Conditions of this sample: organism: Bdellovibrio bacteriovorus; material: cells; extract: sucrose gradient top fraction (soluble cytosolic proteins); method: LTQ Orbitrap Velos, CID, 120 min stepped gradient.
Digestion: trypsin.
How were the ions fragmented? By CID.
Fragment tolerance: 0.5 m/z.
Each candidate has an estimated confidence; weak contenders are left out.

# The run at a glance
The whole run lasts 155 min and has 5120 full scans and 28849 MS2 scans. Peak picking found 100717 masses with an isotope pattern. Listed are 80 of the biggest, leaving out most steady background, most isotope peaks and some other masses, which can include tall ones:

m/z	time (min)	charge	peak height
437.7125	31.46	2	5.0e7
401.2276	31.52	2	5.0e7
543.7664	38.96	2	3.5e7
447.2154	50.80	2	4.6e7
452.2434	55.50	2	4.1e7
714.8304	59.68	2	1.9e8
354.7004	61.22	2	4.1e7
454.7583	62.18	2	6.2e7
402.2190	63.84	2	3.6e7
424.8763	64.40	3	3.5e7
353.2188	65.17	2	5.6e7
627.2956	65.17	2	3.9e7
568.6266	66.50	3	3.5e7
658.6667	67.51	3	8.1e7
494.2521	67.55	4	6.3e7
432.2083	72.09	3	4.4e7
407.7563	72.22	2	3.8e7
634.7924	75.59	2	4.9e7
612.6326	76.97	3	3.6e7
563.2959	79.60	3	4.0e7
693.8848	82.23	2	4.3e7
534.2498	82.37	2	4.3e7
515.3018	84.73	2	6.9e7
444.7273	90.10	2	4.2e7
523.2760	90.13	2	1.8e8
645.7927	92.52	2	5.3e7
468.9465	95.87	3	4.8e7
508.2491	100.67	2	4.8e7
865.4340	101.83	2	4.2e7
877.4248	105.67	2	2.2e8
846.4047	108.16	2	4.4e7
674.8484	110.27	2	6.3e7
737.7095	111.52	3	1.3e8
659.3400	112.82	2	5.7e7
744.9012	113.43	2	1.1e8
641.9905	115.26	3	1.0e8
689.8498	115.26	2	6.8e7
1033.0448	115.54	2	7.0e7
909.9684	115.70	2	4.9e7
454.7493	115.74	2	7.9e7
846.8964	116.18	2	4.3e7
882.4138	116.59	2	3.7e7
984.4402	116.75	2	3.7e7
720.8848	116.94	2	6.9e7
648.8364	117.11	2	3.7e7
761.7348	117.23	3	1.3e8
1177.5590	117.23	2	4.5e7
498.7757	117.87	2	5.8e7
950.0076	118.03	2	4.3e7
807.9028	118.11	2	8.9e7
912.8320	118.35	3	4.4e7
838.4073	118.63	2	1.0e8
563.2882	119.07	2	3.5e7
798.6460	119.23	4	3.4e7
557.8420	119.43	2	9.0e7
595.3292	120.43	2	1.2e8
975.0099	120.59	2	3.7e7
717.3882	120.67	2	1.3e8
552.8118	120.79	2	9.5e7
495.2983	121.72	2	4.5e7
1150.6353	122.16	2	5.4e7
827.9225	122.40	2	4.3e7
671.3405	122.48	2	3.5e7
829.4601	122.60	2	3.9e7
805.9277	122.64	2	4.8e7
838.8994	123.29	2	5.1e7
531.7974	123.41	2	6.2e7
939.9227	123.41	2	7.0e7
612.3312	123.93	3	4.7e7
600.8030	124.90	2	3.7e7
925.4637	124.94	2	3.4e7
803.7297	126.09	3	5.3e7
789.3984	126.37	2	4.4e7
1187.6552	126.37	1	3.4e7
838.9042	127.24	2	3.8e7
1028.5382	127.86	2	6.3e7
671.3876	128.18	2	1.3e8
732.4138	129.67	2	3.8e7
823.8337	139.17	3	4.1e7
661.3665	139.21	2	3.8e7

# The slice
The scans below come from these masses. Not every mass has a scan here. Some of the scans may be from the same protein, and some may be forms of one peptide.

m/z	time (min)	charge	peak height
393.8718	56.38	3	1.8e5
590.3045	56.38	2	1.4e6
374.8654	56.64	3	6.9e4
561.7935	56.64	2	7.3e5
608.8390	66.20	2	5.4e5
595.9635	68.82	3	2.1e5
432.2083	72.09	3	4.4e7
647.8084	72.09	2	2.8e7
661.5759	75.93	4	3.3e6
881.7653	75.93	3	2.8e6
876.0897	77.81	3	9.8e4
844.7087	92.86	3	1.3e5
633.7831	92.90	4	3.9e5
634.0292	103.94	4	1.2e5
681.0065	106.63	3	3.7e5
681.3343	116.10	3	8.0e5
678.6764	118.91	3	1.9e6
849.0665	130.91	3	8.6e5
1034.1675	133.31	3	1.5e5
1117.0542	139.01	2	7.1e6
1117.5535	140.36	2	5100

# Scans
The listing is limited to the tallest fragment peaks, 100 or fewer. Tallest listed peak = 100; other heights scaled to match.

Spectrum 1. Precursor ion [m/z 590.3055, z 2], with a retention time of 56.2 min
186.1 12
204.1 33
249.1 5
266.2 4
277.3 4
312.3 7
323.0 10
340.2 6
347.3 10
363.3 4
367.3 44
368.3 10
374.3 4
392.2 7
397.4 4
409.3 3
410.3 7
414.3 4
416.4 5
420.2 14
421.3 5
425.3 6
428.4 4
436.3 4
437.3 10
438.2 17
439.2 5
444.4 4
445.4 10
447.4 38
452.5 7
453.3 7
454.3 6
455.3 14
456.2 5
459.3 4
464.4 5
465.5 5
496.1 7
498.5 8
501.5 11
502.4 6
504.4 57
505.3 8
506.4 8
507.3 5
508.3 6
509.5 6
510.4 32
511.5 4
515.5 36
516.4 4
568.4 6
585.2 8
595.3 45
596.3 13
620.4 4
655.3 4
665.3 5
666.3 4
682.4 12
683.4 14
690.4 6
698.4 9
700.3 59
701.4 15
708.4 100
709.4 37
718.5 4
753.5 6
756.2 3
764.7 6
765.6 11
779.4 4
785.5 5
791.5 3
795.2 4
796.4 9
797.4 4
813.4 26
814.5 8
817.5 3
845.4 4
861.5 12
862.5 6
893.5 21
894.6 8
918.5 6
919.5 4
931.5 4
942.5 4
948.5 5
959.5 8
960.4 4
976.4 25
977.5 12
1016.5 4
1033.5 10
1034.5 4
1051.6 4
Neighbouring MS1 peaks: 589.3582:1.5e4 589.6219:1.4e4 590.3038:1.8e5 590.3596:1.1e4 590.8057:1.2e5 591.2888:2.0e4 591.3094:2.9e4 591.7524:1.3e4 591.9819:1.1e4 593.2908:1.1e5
Ranked matches:
1. DGNK(+57.02)LDLYGK: leaning, 75%
2. something unlisted: doubtful, 25%
Annotated peaks:
204.1,y2
367.3,y3
595.3,y5
708.4,y6
893.5,y7
447.4,y7++
504.4,y8++
585.2,b5
700.3,b6
813.4,b7
976.4,b8
1033.5,b9
186.1,y2-H2O
690.4,y6-H2O
438.2,y7-H2O++
455.3,b4-NH3
682.4,b6-H2O
683.4,b6-NH3
796.4,b7-NH3
959.5,b8-NH3
1016.5,b9-NH3
948.5,a8
368.3,y3 iso1
456.2,b4-NH3 iso1
596.3,y5 iso1
701.4,b6 iso1
709.4,y6 iso1
797.4,b7-NH3 iso1
814.5,b7 iso1
894.6,y7 iso1
960.4,b8-NH3 iso1
977.5,b8 iso1
1034.5,b9 iso1

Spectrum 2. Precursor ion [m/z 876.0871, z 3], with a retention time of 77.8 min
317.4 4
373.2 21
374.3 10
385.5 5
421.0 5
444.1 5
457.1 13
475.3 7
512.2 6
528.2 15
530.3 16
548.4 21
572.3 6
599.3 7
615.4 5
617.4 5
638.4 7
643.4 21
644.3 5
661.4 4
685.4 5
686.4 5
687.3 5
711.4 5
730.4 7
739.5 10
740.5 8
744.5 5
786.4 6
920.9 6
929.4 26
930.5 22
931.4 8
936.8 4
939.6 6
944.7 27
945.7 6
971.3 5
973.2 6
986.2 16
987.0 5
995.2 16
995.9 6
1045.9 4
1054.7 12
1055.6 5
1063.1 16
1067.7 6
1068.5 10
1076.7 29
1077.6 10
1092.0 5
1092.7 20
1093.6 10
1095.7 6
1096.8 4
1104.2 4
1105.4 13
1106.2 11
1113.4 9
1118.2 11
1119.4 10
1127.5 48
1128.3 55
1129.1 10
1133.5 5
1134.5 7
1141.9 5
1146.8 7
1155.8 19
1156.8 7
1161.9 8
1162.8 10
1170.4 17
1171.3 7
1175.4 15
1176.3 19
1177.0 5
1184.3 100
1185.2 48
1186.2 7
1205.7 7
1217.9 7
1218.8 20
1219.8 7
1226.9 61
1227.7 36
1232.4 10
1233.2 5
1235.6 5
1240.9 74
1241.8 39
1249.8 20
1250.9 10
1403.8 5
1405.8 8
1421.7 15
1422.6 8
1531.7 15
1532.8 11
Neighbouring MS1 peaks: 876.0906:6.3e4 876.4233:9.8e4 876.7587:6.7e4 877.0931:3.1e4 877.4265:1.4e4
Ranked matches:
1. RTDAQNTAAYIGN(-17.03)GDRAETYTGGLK: leaning, 70%
2. something unlisted: doubtful, 30%
Annotated peaks:
317.4,y3
475.3,y5
638.4,y6
739.5,y7
939.6,y9
1095.7,y10
548.4,y10++
1421.7,y14
711.4,y14++
1092.0,y21++
1235.6,y24++
373.2,b3
572.3,b5
686.4,b6
929.4,b9
1205.7,b11
1531.7,b15
944.7,b18++
995.2,b19++
1076.7,b20++
1155.8,b22++
1184.3,b23++
1240.9,b24++
1226.9,y24-H2O++
986.2,b19-H2O++
1118.2,b21-H2O++
1127.5,y22++ or b21++
1096.8,y10 iso1
1422.6,y14 iso1
1532.8,b15 iso1

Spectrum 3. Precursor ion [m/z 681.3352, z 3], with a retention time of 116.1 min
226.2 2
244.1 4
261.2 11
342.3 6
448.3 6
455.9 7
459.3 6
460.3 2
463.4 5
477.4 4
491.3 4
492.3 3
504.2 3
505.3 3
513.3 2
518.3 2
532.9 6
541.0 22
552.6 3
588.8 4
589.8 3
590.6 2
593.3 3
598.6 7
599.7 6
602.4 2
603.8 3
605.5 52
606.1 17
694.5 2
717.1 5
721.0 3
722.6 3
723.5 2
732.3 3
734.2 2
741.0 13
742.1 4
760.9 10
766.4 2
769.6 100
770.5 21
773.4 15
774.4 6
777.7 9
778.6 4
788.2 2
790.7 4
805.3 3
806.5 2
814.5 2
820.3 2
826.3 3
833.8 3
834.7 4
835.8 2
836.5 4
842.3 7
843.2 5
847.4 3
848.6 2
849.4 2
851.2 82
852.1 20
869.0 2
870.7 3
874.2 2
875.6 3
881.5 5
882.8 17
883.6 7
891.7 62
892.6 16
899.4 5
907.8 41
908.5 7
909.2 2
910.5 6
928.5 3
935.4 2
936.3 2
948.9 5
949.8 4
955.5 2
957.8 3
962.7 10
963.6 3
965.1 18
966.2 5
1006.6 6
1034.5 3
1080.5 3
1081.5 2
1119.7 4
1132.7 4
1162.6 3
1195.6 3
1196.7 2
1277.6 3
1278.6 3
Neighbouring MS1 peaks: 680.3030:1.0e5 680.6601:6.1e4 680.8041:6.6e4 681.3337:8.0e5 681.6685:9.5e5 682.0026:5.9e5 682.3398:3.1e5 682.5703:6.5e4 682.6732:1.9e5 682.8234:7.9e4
Ranked matches:
1. LDLYGK(+58.01)VDGLHYFSDNK: leaning, 75%
2. something unlisted: doubtful, 25%
Annotated peaks:
261.2,y2
463.4,y4
773.4,y6
910.5,y7
1080.5,y9
541.0,y9++
1195.6,y10
741.0,y12++
769.6,y13++
851.2,y14++
907.8,y15++
605.5,y15+++
965.1,y16++
342.3,b3
847.4,b7
962.7,b8
1132.7,b10
891.7,b15++
882.8,b15-H2O++
774.4,y6 iso1
848.6,b7 iso1
963.6,b8 iso1
1081.5,y9 iso1
1196.7,y10 iso1

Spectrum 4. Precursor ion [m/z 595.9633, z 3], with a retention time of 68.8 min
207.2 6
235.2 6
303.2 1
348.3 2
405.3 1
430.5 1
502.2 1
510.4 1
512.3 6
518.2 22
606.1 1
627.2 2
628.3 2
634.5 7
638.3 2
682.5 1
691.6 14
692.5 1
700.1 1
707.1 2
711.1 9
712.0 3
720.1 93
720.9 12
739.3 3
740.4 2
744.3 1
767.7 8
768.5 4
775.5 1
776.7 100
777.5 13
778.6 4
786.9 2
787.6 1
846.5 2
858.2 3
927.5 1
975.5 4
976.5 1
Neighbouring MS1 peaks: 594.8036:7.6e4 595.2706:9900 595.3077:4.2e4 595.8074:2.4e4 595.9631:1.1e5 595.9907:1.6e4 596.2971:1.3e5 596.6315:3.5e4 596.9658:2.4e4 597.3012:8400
Ranked matches:
1. AYIGNGDRAETYTGGLK: confident, 99%
Annotated peaks:
638.3,y6
739.3,y7
634.5,y12++
691.6,y13++
720.1,y14++
776.7,y15++
518.2,y15+++
858.2,y16++
235.2,b2
348.3,b3
711.1,y14-H2O++
767.7,y15-H2O++
207.2,a2
740.4,y7 iso1

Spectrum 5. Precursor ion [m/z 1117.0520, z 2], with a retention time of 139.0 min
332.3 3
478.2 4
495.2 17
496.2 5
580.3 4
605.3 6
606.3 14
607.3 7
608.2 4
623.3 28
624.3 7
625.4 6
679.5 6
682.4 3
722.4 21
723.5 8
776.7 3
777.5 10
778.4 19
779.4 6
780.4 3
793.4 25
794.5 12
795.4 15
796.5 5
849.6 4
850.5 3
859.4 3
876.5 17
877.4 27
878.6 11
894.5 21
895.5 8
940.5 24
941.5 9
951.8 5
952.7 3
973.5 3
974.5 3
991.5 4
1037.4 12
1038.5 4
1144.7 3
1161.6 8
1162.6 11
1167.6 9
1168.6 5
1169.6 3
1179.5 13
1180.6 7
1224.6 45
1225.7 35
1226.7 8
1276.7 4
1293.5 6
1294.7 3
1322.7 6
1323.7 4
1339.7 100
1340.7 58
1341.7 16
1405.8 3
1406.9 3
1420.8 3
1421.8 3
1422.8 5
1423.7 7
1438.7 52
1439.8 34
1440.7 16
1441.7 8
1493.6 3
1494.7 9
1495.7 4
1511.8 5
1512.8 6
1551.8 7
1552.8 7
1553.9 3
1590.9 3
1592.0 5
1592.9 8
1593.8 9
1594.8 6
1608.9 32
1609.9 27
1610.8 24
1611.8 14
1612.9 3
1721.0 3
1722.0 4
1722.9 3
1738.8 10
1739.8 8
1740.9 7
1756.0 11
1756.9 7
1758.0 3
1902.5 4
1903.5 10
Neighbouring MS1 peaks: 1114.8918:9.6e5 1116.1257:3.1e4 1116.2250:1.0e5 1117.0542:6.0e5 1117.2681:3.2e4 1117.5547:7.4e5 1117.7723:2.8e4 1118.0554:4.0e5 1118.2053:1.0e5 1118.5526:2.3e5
Ranked matches:
1. NTDFFGLVDGLNFAVQYQGK: confident, 99%
Annotated peaks:
332.3,y3
495.2,y4
623.3,y5
722.4,y6
793.4,y7
940.5,y8
1167.6,y10
1224.6,y11
1339.7,y12
1438.7,y13
1551.8,y14
1608.9,y15
1756.0,y16
478.2,b4
682.4,b6
795.4,b7
894.5,b8
1179.5,b11
1293.5,b12
1511.8,b14
1610.8,b15
1738.8,b16
605.3,y5-H2O
606.3,y5-NH3
1322.7,y12-NH3
1420.8,y13-H2O
1421.8,y13-NH3
1590.9,y15-H2O
777.5,b7-H2O
778.4,b7-NH3
876.5,b8-H2O
877.4,b8-NH3
991.5,b9-H2O
1161.6,b11-H2O
1162.6,b11-NH3
1276.7,b12-NH3
1422.8,b13-H2O
1423.7,b13-NH3
1494.7,b14-NH3
1592.9,b15-H2O
1593.8,b15-NH3
496.2,y4 iso1
624.3,y5 iso1
723.5,y6 iso1
779.4,b7-NH3 iso1
794.5,y7 iso1
796.5,b7 iso1
895.5,b8 iso1
941.5,y8 iso1
1168.6,y10 iso1
1180.6,b11 iso1
1225.7,y11 iso1
1294.7,b12 iso1
1323.7,y12-NH3 iso1
1340.7,y12 iso1
1439.8,y13 iso1
1495.7,b14-NH3 iso1
1512.8,b14 iso1
1552.8,y14 iso1
1594.8,b15-NH3 iso1
1609.9,y15 iso1
1611.8,b15 iso1
1739.8,b16 iso1
1756.9,y16 iso1

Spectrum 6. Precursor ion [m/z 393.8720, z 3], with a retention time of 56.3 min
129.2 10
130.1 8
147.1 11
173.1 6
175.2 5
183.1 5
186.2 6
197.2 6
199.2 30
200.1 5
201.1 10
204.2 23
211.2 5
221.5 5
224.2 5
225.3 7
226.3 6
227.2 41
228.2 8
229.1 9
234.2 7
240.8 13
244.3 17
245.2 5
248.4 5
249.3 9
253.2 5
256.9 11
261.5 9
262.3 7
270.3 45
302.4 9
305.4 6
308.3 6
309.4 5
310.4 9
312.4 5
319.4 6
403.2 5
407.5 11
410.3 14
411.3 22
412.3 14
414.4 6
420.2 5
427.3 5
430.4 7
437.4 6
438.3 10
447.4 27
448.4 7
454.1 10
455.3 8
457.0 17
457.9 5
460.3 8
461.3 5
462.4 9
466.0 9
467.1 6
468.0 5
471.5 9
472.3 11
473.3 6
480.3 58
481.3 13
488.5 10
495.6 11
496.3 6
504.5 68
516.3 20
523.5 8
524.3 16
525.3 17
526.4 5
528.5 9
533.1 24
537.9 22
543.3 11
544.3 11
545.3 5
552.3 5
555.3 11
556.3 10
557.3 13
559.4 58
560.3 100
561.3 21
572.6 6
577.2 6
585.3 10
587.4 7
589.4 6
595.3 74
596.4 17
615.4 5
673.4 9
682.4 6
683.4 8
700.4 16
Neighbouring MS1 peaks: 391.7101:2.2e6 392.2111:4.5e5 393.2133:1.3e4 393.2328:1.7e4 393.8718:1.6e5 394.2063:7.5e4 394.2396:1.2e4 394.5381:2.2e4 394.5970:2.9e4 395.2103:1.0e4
Ranked matches:
1. DGNK(+57.02)LDLYGK: fairly confident, 90%
Annotated peaks:
147.1,y1
204.2,y2
480.3,y4
595.3,y5
447.4,y7++
504.5,y8++
533.1,y9++
173.1,b2
472.3,b4
585.3,b5
700.4,b6
407.5,b7++
481.3,y4 iso1
596.4,y5 iso1

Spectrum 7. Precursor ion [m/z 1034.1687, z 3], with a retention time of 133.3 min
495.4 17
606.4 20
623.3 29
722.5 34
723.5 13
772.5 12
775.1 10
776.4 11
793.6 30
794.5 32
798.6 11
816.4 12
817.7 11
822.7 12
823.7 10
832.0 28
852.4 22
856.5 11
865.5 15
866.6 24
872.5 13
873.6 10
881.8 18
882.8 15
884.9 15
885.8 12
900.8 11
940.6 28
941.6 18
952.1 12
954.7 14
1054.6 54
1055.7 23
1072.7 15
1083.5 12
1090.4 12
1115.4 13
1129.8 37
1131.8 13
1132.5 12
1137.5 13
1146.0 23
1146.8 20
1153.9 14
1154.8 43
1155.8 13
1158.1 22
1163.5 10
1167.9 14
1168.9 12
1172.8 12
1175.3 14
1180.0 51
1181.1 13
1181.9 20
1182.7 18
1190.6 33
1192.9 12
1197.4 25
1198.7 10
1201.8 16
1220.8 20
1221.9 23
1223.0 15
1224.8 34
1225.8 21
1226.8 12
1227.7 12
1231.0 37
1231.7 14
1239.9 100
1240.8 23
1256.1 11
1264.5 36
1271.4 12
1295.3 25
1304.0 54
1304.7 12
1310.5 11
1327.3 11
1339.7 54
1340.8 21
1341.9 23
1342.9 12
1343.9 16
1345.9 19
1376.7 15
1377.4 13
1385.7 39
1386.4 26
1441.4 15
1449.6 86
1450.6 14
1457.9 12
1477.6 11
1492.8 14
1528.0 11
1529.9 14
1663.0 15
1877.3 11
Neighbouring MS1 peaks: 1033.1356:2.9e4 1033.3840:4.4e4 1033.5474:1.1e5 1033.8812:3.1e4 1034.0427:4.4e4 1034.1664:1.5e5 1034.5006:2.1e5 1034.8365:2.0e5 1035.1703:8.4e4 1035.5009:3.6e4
Against scan 5, this peptide measures about 867.39 Da heavier. Recurring here: that scan's y4, y5, y6, y7, y8, y11 and y12. Shifted by that mass: scan 5's b7 to 1663.0 (b15 here).
Ranked matches:
1. GN(+0.98)GFATYRNTDFFGLVDGLNFAVQYQGK: leaning, 80%
2. GNGFATYRN(+0.98)TDFFGLVDGLNFAVQYQGK: doubtful, 10%
The peaks do not settle the modification site.
Annotated peaks, taking the likeliest candidate:
495.4,y4
623.3,y5
722.5,y6
793.6,y7
940.6,y8
1054.6,y9
1224.8,y11
1339.7,y12
952.1,y17++
1327.3,y23++
1083.5,b10
1198.7,b11
1492.8,b13
1663.0,b15
832.0,b15++
881.8,b16++
1154.8,b21++
1239.9,b23++
1304.0,b24++
1449.6,b26++
606.4,y5-NH3
872.5,b16-H2O++
776.4,y14++ or y7-NH3
723.5,y6 iso1
941.6,y8 iso1
1055.7,y9 iso1
1225.8,y11 iso1
1340.8,y12 iso1

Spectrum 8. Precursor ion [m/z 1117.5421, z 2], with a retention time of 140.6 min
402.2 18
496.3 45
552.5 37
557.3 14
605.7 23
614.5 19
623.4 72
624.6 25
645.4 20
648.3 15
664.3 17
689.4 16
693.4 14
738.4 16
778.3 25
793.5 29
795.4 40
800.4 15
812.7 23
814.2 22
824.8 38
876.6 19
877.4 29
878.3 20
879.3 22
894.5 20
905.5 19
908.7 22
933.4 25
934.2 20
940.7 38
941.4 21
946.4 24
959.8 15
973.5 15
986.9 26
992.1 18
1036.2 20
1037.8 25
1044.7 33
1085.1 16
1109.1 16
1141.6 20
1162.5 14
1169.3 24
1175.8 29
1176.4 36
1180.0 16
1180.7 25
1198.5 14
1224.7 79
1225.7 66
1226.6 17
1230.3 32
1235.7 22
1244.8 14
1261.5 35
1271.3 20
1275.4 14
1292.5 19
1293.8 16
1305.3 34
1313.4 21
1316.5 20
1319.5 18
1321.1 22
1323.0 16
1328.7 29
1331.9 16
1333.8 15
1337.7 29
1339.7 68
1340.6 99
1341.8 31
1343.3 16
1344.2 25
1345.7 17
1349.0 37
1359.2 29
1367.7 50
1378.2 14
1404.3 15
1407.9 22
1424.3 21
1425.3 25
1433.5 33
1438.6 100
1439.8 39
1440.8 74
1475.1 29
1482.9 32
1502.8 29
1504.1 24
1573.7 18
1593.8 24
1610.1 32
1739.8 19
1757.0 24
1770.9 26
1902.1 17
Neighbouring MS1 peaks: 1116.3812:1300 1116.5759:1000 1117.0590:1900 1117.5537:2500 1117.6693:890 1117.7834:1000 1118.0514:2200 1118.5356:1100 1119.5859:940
Compared with scan 5, the neutral mass is about 0.98 Da heavier. Recurring here: that scan's b7, b8, y5, y7 and y8.
Ranked matches:
1. NTDFFGLVDGLN(+0.98)FAVQYQGK: leaning, 75%
2. NTDFFGLVDGLNFAVQYQ(+0.98)GK: doubtful, 5%
3. NTDFFGLVDGLNFAVQYQGK picked at isotope +1: doubtful, 5%
Annotated peaks, taking the likeliest candidate:
623.4,y5
793.5,y7
940.7,y8
1225.7,y11
1340.6,y12
1439.8,y13
1610.1,y15
1757.0,y16
879.3,y16++
795.4,b7
894.5,b8
1739.8,b16
778.3,b7-NH3
877.4,b8-NH3
1593.8,b15-H2O
878.3,b8-NH3 iso1
1226.6,y11 iso1

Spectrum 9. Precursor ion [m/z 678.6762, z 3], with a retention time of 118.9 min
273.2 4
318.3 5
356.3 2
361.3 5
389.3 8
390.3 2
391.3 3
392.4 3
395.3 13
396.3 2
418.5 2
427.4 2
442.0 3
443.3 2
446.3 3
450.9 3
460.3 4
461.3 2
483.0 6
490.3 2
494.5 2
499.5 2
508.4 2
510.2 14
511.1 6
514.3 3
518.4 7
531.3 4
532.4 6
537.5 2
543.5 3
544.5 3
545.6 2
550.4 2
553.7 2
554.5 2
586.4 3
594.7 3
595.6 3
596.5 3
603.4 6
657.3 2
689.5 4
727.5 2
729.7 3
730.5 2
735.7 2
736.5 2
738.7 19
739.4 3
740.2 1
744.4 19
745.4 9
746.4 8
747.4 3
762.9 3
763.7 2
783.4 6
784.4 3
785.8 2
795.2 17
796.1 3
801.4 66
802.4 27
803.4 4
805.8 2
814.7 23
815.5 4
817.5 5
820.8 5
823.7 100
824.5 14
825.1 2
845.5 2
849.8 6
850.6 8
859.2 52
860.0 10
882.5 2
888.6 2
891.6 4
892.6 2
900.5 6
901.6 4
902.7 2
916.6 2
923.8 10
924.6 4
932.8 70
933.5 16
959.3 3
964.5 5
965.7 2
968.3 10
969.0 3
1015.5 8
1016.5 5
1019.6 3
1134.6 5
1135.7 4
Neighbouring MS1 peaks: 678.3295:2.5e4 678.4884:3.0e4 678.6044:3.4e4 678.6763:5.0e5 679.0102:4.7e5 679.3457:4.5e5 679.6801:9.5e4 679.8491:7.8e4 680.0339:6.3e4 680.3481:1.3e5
Ranked matches:
1. VAFAGLK(+57.02)FQDVGSFDYGR: leaning, 70%
2. something unlisted: doubtful, 30%
Annotated peaks:
395.3,y3
744.4,y6
801.4,y7
900.5,y8
1015.5,y9
738.7,y12++
795.2,y13++
823.7,y14++
859.2,y15++
932.8,y16++
968.3,y17++
318.3,b3
389.3,b4
446.3,b5
891.6,b8
1019.6,b9
1134.6,b10
689.5,b13++
783.4,y7-H2O
814.7,y14-H2O++
923.8,y16-H2O++
510.2,y4 or b9++
390.3,b4 iso1
396.3,y3 iso1
745.4,y6 iso1
802.4,y7 iso1
892.6,b8 iso1
901.6,y8 iso1
1016.5,y9 iso1
1135.7,b10 iso1

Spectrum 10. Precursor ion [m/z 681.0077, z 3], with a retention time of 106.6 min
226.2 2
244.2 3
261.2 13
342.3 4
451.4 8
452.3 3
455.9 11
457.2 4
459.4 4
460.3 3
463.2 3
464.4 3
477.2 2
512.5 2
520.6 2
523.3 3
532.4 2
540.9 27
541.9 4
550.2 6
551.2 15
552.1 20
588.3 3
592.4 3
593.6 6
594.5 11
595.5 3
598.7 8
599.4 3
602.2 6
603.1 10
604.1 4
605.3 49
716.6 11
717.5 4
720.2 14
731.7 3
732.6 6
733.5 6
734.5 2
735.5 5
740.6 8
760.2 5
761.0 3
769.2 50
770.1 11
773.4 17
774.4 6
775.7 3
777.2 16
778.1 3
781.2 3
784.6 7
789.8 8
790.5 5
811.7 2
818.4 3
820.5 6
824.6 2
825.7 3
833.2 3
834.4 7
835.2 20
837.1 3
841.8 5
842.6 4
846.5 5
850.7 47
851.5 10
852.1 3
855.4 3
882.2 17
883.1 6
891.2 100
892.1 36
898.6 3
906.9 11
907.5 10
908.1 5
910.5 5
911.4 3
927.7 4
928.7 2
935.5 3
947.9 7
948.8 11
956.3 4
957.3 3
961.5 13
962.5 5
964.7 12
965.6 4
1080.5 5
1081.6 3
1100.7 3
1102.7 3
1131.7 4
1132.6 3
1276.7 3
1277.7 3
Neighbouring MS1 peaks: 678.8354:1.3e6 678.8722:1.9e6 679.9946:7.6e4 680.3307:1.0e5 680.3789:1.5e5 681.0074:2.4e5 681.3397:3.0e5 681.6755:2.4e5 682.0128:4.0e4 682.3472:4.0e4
Ranked matches:
1. LDLYGK(+57.02)VDGLHYFSDNK: leaning, 70%
2. something unlisted: doubtful, 30%
Annotated peaks:
261.2,y2
463.2,y4
773.4,y6
910.5,y7
455.9,y7++
512.5,y8++
1080.5,y9
540.9,y9++
740.6,y12++
769.2,y13++
850.7,y14++
906.9,y15++
605.3,y15+++
964.7,y16++
342.3,b3
846.5,b7
961.5,b8
1131.7,b10
716.6,b12++
789.8,b13++
891.2,b15++
594.5,b15+++
882.2,b15-H2O++
774.4,y6 iso1
911.4,y7 iso1
962.5,b8 iso1
1081.6,y9 iso1
1132.6,b10 iso1

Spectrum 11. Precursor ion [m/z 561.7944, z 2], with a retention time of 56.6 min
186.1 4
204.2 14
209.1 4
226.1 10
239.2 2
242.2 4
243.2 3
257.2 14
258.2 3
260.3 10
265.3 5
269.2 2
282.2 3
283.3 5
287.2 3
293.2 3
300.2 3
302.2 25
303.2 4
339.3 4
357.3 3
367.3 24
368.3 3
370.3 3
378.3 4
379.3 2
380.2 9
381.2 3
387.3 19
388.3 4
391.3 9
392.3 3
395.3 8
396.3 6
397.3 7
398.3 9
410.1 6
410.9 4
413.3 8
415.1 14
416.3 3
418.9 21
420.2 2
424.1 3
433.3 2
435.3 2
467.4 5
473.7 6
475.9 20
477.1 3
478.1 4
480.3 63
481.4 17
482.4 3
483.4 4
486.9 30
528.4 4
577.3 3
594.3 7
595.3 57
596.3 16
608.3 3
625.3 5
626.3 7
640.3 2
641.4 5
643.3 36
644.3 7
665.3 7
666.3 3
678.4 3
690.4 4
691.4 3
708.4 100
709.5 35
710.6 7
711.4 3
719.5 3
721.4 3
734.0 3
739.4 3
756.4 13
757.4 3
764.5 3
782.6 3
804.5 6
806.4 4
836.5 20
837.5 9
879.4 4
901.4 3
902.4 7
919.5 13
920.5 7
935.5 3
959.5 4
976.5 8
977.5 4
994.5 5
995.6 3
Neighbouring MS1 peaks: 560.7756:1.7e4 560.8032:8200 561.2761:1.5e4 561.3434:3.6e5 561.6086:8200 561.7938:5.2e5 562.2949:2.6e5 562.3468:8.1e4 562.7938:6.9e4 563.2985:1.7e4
Compared with scan 6, this peptide measures about 57.02 Da lighter. Shared peaks include scan 6's y2, y4 and y5. Shifted by that mass, divided by the ion's charge: that scan's b4 to 415.1, b5 to 528.4, b6 to 643.3, y7++ to 418.9, y8++ to 475.9.
Ranked matches:
1. DGNKLDLYGK: confident, 99%
Annotated peaks:
204.2,y2
367.3,y3
480.3,y4
595.3,y5
708.4,y6
836.5,y7
418.9,y7++
475.9,y8++
287.2,b3
415.1,b4
528.4,b5
643.3,b6
756.4,b7
919.5,b8
976.5,b9
186.1,y2-H2O
577.3,y5-H2O
690.4,y6-H2O
269.2,b3-H2O
398.3,b4-NH3
625.3,b6-H2O
626.3,b6-NH3
739.4,b7-NH3
902.4,b8-NH3
959.5,b9-NH3
387.3,a4
368.3,y3 iso1
481.4,y4 iso1
596.3,y5 iso1
644.3,b6 iso1
709.5,y6 iso1
757.4,b7 iso1
837.5,y7 iso1
920.5,b8 iso1
977.5,b9 iso1

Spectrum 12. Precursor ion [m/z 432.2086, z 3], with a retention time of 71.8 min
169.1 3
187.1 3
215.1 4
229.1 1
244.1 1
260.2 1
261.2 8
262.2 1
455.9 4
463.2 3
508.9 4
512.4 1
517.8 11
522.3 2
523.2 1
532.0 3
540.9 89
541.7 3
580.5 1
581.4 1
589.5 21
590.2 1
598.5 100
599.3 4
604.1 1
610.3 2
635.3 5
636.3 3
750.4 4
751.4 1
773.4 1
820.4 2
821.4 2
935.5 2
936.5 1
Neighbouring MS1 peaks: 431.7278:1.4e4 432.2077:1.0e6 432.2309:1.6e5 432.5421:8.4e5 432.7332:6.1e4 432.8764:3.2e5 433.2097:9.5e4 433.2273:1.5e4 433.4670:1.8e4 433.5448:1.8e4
Ranked matches:
1. VDGLHYFSDNK: confident, 99%
Annotated peaks:
261.2,y2
463.2,y4
610.3,y5
455.9,y7++
540.9,y9++
598.5,y10++
215.1,b2
522.3,b5
517.8,b9++
532.0,y9-H2O++
589.5,y10-H2O++
508.9,b9-H2O++
187.1,a2

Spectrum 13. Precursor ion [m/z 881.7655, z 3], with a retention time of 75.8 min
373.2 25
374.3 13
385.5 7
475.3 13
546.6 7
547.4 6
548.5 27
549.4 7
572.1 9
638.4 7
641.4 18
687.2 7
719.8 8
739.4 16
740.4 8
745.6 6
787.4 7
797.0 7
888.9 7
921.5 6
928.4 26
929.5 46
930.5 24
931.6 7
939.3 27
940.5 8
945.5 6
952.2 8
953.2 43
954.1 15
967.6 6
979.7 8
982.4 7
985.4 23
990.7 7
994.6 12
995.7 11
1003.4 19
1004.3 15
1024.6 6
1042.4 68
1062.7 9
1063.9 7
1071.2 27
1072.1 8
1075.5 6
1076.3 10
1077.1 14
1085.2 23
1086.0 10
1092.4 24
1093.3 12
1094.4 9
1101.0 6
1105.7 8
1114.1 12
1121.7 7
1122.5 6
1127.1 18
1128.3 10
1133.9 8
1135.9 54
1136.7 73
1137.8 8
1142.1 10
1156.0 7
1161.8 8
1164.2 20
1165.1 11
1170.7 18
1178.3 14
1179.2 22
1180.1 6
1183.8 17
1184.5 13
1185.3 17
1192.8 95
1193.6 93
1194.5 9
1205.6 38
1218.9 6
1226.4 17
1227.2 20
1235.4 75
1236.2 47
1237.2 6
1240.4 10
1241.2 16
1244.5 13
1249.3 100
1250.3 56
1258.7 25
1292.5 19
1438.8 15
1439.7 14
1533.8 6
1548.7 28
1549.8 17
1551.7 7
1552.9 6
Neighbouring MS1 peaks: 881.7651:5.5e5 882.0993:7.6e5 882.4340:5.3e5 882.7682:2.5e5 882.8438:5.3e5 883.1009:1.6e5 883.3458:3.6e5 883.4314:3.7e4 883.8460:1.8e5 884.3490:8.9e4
Compared with scan 4, the neutral mass is about 857.41 Da heavier. Recurring here: scan 4's y6, y7 and y14++. Shifted by that mass: that scan's b2 to 1092.4 (b10 here), b3 to 1205.6 (b11 here).
Ranked matches:
1. RTDAQNTAAYIGNGDRAETYTGGLK: confident, 99%
Annotated peaks:
475.3,y5
638.4,y6
739.4,y7
548.5,y10++
1438.8,y14
719.8,y14++
1551.7,y15
979.7,y19++
1101.0,y21++
373.2,b3
787.4,b7
1092.4,b10
1205.6,b11
1548.7,b15
888.9,b17++
953.2,b18++
1003.4,b19++
1085.2,b20++
1164.2,b22++
1192.8,b23++
1249.3,b24++
921.5,y9-H2O
1533.8,y15-H2O
1075.5,b10-NH3
994.6,b19-H2O++
1135.9,y22++ or b21++
1244.5,y24++ or b12-H2O
740.4,y7 iso1
1093.3,b10 iso1
1439.7,y14 iso1
1549.8,b15 iso1

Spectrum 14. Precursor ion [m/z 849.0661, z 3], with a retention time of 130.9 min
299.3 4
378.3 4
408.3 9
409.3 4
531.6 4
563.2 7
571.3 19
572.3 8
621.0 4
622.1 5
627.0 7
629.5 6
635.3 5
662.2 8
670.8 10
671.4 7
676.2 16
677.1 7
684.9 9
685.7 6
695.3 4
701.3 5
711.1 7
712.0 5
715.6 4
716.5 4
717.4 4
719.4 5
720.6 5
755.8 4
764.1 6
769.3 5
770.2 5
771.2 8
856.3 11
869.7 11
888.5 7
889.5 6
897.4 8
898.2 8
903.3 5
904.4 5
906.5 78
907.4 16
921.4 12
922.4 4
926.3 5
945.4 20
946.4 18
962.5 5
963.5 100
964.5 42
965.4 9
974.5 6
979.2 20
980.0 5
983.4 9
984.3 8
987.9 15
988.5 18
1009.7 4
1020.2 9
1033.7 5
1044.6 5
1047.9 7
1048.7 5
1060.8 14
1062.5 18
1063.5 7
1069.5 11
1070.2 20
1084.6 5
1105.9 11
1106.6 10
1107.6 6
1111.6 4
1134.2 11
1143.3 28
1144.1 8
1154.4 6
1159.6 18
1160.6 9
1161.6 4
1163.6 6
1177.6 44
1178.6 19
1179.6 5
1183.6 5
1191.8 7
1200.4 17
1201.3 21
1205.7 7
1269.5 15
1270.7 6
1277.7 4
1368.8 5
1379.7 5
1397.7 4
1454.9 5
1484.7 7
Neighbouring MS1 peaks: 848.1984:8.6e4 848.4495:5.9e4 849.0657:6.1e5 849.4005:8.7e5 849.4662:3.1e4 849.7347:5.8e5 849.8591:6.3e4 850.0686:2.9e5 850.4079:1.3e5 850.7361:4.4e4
Ranked matches:
1. NYDDEDILKYVDVGATYYFNK: confident, 99%
Annotated peaks:
408.3,y3
571.3,y4
963.5,y8
1062.5,y9
1177.6,y10
1106.6,b9
1269.5,b10
635.3,b10++
1368.8,b11
684.9,b11++
856.3,b15++
987.9,b17++
1069.5,b18++
1143.3,b19++
1200.4,b20++
945.4,y8-H2O
1044.6,y9-H2O
979.2,b17-H2O++
906.5,b16++ or y7
572.3,y4 iso1
964.5,y8 iso1
1063.5,y9 iso1
1107.6,b9 iso1
1178.6,y10 iso1

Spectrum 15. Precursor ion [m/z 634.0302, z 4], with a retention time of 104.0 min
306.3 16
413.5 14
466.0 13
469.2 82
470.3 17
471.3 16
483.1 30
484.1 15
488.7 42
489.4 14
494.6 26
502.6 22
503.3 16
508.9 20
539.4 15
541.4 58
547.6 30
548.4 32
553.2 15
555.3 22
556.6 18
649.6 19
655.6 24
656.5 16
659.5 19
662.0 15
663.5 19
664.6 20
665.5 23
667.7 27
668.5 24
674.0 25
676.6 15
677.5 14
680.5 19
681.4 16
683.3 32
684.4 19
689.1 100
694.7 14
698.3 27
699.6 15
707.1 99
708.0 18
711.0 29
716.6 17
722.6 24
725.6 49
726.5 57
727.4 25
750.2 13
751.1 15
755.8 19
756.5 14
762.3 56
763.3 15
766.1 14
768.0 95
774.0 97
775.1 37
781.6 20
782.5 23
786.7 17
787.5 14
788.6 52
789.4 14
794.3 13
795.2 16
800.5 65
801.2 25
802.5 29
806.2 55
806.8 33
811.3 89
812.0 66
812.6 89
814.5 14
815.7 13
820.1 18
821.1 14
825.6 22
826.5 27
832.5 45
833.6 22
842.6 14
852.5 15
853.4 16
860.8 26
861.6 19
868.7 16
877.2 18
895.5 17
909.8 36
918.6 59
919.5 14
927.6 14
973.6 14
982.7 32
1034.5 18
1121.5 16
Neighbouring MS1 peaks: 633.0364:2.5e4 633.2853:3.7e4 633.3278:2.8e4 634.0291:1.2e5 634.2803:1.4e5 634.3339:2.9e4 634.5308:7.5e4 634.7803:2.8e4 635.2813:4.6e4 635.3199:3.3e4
Ranked matches:
1. VDGLHYFSDNK(+58.01)DVDGDQTYMR: leaning, 70%
2. something unlisted: doubtful, 30%
Annotated peaks:
306.3,y2
469.2,y3
698.3,y5
774.0,y19+++
1034.5,b9
667.7,b11++
725.6,b12++
918.6,b16++
982.7,b17++
689.1,b18+++
832.5,b14++ or b7
470.3,y3 iso1

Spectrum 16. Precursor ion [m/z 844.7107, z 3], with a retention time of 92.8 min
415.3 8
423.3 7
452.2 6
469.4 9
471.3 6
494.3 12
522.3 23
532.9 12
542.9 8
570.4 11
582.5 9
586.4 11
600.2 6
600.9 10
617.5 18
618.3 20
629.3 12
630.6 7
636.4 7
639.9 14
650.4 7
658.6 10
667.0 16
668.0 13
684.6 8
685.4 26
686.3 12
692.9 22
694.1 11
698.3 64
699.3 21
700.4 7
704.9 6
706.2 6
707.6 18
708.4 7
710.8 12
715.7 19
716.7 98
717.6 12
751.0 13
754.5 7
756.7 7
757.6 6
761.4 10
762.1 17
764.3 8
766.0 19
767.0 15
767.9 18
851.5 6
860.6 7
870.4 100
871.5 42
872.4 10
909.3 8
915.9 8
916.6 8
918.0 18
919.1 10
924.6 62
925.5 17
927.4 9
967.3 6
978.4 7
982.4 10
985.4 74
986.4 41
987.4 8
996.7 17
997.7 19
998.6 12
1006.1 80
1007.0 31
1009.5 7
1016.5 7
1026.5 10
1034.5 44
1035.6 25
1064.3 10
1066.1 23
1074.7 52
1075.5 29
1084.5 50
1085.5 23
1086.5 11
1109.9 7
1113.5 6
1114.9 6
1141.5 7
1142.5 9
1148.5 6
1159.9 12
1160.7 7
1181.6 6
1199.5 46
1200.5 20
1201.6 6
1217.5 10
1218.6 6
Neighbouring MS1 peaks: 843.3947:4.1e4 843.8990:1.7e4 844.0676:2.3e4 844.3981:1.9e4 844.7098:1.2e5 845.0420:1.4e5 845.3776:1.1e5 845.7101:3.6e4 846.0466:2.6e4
Ranked matches:
1. VDGLHYFSDNK(+57.02)DVDGDQTYMR: fairly confident, 90%
Annotated peaks:
469.4,y3
570.4,y4
698.3,y5
870.4,y7
985.4,y8
1084.5,y9
542.9,y9++
1199.5,y10
600.2,y10++
692.9,y11++
924.6,y15++
1006.1,y16++
1074.7,y17++
716.7,y17+++
522.3,b5
685.4,b6
1034.5,b9
1148.5,b10
860.6,b15++
918.0,b16++
452.2,y3-NH3
967.3,y8-H2O
1016.5,b9-H2O
686.3,b6 iso1
699.3,y5 iso1
871.5,y7 iso1
986.4,y8 iso1
1035.6,b9 iso1
1085.5,y9 iso1
1200.5,y10 iso1

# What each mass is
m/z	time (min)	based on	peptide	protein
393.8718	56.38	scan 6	DGNK(+57.02)LDLYGK	ompC (or a close relative)
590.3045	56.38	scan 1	DGNK(+57.02)LDLYGK (uncertain)	ompC (or a close relative), if the peptide is right
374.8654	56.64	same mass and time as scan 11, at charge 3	DGNKLDLYGK	ompC (or a close relative)
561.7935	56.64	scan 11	DGNKLDLYGK	ompC (or a close relative)
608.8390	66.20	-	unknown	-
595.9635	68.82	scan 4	AYIGNGDRAETYTGGLK	ompC
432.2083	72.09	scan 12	VDGLHYFSDNK	ompC
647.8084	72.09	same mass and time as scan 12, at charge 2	VDGLHYFSDNK	ompC
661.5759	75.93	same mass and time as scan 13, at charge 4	RTDAQNTAAYIGNGDRAETYTGGLK	ompC
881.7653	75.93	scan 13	RTDAQNTAAYIGNGDRAETYTGGLK	ompC
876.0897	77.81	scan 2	RTDAQNTAAYIGN(-17.03)GDRAETYTGGLK (uncertain)	ompC, if the peptide is right
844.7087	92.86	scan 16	VDGLHYFSDNK(+57.02)DVDGDQTYMR	ompC
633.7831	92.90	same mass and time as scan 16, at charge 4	VDGLHYFSDNK(+57.02)DVDGDQTYMR	ompC
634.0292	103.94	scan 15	VDGLHYFSDNK(+58.01)DVDGDQTYMR (uncertain)	ompC, if the peptide is right
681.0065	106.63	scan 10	LDLYGK(+57.02)VDGLHYFSDNK (uncertain)	ompC, if the peptide is right
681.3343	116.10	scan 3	LDLYGK(+58.01)VDGLHYFSDNK (uncertain)	ompC, if the peptide is right
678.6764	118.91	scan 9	VAFAGLK(+57.02)FQDVGSFDYGR (uncertain)	ompC, if the peptide is right
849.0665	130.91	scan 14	NYDDEDILKYVDVGATYYFNK	a variant or close relative of ompC
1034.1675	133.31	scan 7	GN(+0.98)GFATYRNTDFFGLVDGLNFAVQYQGK (site uncertain)	ompC
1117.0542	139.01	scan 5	NTDFFGLVDGLNFAVQYQGK	ompC
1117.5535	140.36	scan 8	NTDFFGLVDGLN(+0.98)FAVQYQGK (modification uncertain)	ompC

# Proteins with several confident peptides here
- Scans 4, 5, 6, 7, 8, 11, 12, 13, 14 and 16: 8 peptides of Outer membrane porin C (ompC, P06996, Escherichia coli) or of its close relatives. Scans 1, 2, 3, 9, 10 and 15 may belong here too.